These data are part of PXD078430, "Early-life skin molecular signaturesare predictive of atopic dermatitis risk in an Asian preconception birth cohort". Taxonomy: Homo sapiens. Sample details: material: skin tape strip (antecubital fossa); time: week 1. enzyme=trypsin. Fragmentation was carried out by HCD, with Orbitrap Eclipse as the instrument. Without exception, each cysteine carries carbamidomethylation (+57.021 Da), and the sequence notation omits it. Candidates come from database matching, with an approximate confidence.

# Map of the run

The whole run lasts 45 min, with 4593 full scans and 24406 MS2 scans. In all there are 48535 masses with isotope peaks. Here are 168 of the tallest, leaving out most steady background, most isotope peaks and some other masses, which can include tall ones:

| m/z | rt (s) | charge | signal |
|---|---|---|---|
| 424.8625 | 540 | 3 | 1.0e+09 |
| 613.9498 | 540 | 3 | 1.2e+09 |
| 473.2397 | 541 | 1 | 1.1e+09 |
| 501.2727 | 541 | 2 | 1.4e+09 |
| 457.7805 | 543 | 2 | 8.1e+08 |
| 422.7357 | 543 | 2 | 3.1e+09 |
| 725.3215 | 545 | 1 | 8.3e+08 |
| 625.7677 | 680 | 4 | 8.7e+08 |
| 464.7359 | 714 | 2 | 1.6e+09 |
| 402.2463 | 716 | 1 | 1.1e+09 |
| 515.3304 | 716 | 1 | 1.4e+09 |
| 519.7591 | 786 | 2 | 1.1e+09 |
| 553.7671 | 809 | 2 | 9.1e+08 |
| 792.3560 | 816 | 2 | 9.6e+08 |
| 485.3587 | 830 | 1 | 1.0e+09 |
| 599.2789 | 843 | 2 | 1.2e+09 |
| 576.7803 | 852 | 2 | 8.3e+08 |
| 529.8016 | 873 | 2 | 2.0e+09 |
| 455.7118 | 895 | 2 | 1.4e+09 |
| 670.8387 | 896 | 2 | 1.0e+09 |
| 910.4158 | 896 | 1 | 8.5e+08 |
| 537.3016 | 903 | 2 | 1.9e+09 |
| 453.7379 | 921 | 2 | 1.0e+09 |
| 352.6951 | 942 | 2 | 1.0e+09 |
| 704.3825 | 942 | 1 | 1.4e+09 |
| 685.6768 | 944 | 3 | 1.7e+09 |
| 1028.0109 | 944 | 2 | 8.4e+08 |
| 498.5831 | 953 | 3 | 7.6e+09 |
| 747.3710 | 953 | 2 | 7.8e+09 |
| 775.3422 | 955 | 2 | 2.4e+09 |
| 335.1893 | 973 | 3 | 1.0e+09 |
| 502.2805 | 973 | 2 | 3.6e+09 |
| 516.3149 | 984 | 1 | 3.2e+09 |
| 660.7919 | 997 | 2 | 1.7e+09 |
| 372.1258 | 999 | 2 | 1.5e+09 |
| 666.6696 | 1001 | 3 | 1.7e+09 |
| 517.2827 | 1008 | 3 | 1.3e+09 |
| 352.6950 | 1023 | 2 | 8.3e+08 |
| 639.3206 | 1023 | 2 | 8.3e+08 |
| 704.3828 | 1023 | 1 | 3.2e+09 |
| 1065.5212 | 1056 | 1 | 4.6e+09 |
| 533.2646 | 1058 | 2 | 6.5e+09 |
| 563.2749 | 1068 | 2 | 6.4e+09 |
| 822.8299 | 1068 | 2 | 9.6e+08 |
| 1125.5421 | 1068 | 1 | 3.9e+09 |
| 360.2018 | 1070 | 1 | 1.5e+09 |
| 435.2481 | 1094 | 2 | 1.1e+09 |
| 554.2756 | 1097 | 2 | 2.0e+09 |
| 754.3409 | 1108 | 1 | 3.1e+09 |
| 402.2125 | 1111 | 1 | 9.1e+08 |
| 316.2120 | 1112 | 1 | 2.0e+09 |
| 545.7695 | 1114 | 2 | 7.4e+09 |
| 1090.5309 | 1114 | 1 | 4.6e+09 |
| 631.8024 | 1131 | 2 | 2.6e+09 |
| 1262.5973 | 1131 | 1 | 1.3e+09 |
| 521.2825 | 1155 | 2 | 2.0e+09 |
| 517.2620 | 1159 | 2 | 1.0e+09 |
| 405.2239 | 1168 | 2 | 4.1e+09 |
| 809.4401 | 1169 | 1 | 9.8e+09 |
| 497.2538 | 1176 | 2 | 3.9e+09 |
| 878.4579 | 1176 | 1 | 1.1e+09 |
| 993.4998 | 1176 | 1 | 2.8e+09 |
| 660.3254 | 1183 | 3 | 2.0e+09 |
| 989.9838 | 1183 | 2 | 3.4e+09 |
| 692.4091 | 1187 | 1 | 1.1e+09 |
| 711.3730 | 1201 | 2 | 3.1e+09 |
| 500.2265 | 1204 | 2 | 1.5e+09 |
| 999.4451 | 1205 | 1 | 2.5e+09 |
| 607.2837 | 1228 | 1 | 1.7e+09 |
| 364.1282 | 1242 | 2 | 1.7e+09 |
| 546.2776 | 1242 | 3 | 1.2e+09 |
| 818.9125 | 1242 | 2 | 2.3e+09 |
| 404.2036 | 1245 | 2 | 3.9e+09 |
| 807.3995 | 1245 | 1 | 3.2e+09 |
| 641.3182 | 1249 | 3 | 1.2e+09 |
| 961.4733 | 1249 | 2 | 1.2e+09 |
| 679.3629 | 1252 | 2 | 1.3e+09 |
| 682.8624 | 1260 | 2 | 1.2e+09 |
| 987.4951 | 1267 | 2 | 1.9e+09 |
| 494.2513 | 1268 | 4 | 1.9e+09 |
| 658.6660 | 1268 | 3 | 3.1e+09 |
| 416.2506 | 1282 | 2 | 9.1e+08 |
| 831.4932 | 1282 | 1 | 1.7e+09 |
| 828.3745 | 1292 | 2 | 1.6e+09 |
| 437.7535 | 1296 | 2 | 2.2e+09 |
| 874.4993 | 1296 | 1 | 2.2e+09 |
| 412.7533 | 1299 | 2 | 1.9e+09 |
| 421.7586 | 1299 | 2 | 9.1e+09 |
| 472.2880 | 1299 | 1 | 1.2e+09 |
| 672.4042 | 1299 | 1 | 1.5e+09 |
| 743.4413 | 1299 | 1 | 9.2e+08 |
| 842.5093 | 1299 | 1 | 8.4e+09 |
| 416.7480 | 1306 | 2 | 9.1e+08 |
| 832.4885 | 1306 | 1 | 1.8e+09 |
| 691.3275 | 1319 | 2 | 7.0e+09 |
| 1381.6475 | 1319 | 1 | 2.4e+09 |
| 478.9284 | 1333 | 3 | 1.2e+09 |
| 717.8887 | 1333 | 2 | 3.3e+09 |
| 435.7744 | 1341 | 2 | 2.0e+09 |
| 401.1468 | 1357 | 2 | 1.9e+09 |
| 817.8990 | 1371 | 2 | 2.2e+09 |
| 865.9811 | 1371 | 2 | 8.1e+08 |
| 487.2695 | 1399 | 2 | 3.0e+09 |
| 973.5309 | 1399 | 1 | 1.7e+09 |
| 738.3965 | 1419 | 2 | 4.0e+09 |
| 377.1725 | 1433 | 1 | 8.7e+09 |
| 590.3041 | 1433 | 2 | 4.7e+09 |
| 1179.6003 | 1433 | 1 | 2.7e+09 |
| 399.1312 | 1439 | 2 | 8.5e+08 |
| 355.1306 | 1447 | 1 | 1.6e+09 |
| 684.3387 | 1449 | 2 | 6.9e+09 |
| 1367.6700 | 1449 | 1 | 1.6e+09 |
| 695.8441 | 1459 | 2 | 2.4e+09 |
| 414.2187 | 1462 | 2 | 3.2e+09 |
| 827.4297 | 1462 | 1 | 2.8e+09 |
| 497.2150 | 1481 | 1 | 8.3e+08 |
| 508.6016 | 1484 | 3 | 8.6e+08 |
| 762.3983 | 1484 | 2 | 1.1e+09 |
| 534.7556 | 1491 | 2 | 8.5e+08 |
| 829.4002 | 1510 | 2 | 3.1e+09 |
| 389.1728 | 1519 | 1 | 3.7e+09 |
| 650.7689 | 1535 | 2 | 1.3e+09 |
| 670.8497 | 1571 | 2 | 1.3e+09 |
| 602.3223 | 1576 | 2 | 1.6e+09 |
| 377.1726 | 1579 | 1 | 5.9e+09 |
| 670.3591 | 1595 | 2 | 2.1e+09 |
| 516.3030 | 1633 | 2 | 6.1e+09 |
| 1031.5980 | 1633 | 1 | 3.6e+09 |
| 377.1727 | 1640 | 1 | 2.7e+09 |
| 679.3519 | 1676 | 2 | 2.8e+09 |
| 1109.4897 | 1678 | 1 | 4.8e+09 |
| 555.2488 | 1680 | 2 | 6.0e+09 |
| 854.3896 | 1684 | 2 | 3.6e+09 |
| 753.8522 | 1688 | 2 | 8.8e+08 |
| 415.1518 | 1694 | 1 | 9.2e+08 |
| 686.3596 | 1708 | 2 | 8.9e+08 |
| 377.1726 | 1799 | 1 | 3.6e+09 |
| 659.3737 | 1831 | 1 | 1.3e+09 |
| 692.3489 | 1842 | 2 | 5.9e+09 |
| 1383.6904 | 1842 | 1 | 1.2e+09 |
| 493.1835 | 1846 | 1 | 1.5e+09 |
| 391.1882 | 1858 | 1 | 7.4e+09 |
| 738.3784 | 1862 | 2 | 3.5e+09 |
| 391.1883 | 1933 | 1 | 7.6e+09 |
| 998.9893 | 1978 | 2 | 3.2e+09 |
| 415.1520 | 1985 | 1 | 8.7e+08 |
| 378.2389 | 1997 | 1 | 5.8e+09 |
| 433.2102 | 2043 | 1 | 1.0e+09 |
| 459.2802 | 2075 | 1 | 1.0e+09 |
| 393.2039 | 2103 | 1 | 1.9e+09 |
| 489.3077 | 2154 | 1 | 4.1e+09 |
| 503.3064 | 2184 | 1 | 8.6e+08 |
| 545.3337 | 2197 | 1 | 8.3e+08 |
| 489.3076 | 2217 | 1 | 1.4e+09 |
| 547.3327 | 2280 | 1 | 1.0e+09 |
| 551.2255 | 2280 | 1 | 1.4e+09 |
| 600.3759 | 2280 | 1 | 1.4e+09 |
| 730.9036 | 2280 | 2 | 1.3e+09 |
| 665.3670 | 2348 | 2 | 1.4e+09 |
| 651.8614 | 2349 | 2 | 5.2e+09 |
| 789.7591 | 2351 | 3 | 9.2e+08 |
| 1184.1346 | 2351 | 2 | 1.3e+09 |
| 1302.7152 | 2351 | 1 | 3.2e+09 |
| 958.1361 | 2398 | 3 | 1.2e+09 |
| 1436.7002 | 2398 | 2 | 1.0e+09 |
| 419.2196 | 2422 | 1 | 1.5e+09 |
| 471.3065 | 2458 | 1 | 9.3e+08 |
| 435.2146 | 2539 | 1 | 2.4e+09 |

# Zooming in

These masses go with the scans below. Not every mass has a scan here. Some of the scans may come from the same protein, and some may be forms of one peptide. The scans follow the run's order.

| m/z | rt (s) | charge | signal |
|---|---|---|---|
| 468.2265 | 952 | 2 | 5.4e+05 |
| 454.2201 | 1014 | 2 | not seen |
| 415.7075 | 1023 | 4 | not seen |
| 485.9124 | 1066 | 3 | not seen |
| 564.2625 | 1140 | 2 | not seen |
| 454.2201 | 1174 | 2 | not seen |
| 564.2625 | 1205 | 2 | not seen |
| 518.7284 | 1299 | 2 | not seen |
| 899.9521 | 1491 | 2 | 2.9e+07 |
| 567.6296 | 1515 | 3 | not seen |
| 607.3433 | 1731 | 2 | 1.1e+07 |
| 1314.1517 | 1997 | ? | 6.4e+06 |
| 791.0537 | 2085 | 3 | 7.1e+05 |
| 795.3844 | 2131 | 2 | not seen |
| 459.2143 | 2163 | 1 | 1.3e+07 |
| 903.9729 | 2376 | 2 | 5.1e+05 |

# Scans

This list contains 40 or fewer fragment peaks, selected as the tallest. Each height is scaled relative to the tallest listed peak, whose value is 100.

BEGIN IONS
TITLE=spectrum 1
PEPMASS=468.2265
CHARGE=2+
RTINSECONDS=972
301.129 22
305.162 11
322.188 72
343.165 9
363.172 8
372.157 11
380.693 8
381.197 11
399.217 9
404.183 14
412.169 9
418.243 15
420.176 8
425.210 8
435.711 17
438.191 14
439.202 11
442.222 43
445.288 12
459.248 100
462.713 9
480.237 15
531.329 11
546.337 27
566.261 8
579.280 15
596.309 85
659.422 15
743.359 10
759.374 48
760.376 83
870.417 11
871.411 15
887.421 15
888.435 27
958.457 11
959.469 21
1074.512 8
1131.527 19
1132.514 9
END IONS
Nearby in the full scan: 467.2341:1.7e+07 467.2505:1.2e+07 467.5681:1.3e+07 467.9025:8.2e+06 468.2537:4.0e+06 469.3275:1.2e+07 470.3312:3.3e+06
Proposed peptide: NSLEGYSR(+10) (confidence 45%) / something else (confidence 55%)
From: Putative RNA-binding protein 15B (RBM15B, Q8NDT2), if the peptide is right
Peak identities: no assignments

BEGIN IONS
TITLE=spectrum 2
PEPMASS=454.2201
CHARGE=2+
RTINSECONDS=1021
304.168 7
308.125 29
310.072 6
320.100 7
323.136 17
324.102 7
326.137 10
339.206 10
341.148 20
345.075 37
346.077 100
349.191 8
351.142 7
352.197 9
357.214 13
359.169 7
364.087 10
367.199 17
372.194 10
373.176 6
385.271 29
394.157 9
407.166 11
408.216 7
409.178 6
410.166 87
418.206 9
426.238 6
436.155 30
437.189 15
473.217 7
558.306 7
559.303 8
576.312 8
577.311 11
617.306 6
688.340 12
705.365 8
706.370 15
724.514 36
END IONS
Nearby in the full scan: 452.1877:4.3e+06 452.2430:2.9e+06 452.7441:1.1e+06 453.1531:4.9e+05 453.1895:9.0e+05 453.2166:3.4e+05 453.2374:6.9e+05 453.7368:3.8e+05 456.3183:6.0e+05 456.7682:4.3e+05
Proposed peptide: unassigned

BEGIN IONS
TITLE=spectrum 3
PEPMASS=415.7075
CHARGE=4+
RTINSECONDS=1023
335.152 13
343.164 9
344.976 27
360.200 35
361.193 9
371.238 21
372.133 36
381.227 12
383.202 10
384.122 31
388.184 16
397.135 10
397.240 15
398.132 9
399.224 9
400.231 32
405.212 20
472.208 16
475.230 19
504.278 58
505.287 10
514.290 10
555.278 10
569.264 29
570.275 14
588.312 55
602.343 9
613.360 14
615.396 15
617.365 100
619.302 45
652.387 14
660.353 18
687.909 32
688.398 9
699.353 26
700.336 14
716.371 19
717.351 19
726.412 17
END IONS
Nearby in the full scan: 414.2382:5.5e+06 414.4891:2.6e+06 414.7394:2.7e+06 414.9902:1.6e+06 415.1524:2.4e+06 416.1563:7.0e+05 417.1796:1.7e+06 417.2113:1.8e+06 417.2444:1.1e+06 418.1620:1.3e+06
Proposed peptide: unassigned

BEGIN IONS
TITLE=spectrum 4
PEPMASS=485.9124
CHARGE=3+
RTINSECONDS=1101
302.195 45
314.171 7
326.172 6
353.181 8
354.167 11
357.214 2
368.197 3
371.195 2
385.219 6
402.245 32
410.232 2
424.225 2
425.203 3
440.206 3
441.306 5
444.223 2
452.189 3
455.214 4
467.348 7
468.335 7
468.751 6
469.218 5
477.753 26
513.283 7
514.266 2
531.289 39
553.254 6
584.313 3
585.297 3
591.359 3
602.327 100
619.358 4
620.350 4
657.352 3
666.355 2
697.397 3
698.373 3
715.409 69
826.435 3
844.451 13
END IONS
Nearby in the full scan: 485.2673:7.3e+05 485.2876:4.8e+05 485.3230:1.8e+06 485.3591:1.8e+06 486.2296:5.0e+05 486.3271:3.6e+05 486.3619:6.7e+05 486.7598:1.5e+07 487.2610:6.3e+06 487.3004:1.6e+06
Proposed peptide: none found

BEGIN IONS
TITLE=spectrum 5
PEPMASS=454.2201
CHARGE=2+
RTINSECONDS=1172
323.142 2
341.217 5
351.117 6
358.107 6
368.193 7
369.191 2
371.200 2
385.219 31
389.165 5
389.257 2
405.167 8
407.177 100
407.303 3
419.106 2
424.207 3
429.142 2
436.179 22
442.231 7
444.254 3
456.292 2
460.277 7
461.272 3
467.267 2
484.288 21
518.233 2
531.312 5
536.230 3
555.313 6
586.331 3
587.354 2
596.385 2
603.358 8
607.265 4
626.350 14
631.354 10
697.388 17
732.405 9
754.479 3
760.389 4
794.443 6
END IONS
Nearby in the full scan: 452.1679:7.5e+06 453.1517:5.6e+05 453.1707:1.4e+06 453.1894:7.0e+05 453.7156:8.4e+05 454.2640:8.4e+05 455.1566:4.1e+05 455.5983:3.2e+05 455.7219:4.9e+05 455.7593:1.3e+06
Proposed peptide: M(ox)EFLSEK(+8) (confidence 75%) / something else (confidence 25%)
From: ALX homeobox protein 1 (ALX1, Q15699), if the peptide is right
Peak identities: 371.200 is y3, 484.288 is y4, 631.354 is y5, 760.389 is y6, 467.267 is y4-NH3

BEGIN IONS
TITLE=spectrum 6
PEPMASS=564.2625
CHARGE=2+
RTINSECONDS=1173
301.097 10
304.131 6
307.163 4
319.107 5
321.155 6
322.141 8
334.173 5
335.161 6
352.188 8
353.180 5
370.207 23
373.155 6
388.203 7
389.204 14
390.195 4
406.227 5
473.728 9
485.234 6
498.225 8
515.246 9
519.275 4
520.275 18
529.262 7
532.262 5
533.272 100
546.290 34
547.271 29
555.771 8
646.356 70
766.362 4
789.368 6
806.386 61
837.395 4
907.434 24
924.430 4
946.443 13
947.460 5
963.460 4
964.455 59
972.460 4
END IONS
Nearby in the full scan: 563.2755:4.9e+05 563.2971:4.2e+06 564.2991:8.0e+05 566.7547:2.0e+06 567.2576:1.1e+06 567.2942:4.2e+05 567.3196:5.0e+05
Proposed peptide: YGTCIYQGR(+10) (confidence 99%)
From: Neutrophil defensin 3 (DEFA3, P59666) (or a close relative)
Peak identities: 370.207 is y3, 533.272 is y4, 646.356 is y5, 806.386 is y6, 907.434 is y7, 964.455 is y8, 322.141 is b3, 353.180 is y3-NH3, 789.368 is y6-NH3, 946.443 is y8-H2O, 473.728 is y8-H2O(2+), 304.131 is b3-H2O, 301.097 is internal GTC-H2O, 319.107 is internal GTC

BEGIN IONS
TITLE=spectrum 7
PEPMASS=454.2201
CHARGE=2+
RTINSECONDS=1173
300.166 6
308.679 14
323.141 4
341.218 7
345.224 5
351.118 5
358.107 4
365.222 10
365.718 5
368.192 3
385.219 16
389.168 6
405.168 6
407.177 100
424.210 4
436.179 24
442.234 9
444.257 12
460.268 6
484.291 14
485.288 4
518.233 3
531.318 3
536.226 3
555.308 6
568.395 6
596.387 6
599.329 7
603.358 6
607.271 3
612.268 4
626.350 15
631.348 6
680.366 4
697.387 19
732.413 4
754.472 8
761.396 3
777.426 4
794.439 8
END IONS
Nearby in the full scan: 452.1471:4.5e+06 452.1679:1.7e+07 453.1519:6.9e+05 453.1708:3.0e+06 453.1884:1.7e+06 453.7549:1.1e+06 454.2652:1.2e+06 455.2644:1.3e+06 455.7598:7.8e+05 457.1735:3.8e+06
Proposed peptide: M(ox)EFLSEK(+8) (confidence 35%) / something else (confidence 65%)
From: ALX homeobox protein 1 (ALX1, Q15699), if the peptide is right
Peak identities: 484.291 is y4, 631.348 is y5

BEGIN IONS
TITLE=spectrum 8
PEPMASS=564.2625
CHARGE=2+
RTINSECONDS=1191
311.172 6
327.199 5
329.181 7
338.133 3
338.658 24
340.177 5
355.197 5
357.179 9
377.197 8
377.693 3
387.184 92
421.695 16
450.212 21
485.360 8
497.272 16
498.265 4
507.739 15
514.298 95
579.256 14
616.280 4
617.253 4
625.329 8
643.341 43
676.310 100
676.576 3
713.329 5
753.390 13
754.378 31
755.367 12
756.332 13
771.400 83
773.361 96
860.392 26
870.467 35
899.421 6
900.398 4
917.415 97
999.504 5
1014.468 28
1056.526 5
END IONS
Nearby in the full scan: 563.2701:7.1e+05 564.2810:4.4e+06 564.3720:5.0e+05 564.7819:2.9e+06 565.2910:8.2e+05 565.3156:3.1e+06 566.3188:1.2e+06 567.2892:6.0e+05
Proposed peptide: YGTCIYQGR(+10) (confidence 45%) / something else (confidence 55%)
From: Neutrophil defensin 3 (DEFA3, P59666) (or a close relative), if the peptide is right
Peak identities: no assignments

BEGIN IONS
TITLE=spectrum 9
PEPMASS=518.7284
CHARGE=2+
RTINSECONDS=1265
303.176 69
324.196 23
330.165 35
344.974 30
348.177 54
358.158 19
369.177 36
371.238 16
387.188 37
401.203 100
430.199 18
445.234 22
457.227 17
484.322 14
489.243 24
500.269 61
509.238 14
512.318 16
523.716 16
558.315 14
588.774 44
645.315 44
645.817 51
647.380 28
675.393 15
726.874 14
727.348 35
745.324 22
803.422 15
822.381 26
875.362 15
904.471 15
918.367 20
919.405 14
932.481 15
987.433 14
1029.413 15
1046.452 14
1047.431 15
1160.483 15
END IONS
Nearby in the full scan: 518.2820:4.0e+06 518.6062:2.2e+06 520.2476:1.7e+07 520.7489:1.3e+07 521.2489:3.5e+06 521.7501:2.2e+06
Proposed peptide: GSFDISCDK(+8) (confidence 50%) / something else (confidence 50%)
From: Cathelicidin antimicrobial peptide (CAMP, P49913), if the peptide is right
Peak identities: 745.324 is y6, 875.362 is y7-NH3

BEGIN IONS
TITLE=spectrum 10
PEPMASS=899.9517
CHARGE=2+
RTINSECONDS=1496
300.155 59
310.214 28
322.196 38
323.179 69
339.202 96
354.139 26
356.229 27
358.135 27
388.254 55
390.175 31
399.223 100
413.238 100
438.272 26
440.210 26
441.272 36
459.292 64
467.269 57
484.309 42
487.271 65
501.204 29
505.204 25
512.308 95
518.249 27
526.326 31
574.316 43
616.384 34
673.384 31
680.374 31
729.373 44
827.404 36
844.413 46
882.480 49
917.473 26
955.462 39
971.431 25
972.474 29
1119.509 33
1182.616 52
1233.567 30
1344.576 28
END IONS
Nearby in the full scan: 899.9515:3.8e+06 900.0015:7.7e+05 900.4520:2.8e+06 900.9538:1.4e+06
Proposed peptide: VPLQQNFQDNQFQGK(+8) (confidence 99%)
From: Neutrophil gelatinase-associated lipocalin (LCN2, P80188)
Peak identities: 487.271 is y4, 729.373 is y6, 844.413 is y7, 972.474 is y8, 1119.509 is y9, 1233.567 is y10, 310.214 is b3, 438.272 is b4, 680.374 is b6, 322.196 is y3-H2O, 323.179 is y3-NH3, 339.202 is internal PLQ, 358.135 is internal QDN, 390.175 is internal QNF, 505.204 is internal NFQD

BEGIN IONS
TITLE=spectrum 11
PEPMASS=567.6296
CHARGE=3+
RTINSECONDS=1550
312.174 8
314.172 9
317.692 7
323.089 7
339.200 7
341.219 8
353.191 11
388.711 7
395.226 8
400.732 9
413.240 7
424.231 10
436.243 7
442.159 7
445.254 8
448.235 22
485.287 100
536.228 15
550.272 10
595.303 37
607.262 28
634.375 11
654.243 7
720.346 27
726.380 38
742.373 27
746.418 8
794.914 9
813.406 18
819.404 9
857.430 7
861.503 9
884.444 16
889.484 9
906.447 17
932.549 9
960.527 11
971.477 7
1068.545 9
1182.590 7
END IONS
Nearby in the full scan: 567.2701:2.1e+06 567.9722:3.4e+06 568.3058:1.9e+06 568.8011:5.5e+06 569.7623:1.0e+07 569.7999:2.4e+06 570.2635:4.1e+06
Proposed peptide: DSQQFHLVPVHLDR(+10) (confidence 25%) / something else (confidence 75%)
From: Ribonuclease 7 (RNASE7, Q9H1E1), if the peptide is right
Peak identities: 413.240 is y3, 746.418 is y6, 395.226 is y3-H2O, 442.159 is b4-NH3

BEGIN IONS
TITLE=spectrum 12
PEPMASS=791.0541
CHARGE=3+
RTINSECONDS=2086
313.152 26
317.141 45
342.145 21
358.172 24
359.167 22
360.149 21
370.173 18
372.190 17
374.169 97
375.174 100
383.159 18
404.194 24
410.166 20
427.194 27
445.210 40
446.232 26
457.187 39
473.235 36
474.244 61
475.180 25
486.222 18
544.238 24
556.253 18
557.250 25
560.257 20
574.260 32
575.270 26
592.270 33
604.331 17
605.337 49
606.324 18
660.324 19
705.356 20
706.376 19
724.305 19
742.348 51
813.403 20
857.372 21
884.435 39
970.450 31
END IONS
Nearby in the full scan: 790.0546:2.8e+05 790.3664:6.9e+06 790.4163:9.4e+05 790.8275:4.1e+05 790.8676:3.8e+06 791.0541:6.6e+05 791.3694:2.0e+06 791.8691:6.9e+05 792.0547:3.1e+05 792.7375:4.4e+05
Proposed peptide: DLNTFLHEPFSSVAATCQTPK(+8) (confidence 55%) / something else (confidence 45%)
From: Ribonuclease 7 (RNASE7, Q9H1E1), if the peptide is right
Peak identities: 813.403 is y7, 884.435 is y8, 970.450 is b8, 574.260 is b5-NH3

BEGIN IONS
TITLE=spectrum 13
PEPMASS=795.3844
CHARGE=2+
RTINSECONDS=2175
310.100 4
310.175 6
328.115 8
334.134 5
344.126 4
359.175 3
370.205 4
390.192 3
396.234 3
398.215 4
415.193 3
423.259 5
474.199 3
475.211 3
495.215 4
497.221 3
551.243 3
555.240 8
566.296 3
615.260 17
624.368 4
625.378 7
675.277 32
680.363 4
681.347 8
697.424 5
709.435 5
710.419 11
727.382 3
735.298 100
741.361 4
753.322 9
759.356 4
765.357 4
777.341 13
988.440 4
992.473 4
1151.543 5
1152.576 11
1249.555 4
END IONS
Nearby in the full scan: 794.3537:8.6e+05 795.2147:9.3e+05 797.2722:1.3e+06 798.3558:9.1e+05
Proposed peptide: NLLFNDNTECLAR(+10) (confidence 65%) / something else (confidence 35%)
From: Lactotransferrin (LTF, P02788), if the peptide is right
Peak identities: 759.356 is y6, 988.440 is y8, 1249.555 is y10, 741.361 is y6-H2O

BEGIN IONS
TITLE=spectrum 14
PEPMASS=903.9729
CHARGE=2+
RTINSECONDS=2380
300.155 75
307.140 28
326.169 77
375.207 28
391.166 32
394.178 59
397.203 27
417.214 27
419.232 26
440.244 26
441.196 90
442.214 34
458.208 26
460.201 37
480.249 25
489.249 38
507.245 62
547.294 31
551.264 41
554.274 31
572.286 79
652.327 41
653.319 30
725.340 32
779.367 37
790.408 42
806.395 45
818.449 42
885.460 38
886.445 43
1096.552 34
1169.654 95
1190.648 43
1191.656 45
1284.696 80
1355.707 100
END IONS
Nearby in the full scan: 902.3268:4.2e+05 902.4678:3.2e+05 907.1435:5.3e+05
Proposed peptide: not identified

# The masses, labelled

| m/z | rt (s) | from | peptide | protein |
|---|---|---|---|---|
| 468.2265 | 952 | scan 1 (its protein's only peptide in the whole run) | NSLEGYSR(+10) (only a guess) | RBM15B, if the peptide is right (rests on one peptide) |
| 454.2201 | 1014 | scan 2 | unknown | - |
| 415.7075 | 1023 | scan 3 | unknown | - |
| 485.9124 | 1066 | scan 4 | unknown | - |
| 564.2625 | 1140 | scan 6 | YGTCIYQGR(+10) | DEFA3 (or a close relative) |
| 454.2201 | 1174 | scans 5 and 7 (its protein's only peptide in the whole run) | M(ox)EFLSEK(+8) (uncertain) | ALX1, if the peptide is right (rests on one peptide) |
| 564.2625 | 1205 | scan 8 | YGTCIYQGR(+10) (only a guess) | DEFA3 (or a close relative), if the peptide is right |
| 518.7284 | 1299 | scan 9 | GSFDISCDK(+8) (uncertain) | CAMP, if the peptide is right |
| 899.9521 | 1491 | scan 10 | VPLQQNFQDNQFQGK(+8) | LCN2 |
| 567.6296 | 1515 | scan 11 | DSQQFHLVPVHLDR(+10) (only a guess) | RNASE7, if the peptide is right |
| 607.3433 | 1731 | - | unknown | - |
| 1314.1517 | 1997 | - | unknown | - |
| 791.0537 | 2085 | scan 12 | DLNTFLHEPFSSVAATCQTPK(+8) (uncertain) | RNASE7, if the peptide is right |
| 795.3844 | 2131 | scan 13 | NLLFNDNTECLAR(+10) (uncertain) | LTF, if the peptide is right |
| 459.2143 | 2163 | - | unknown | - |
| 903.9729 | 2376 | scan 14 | unknown | - |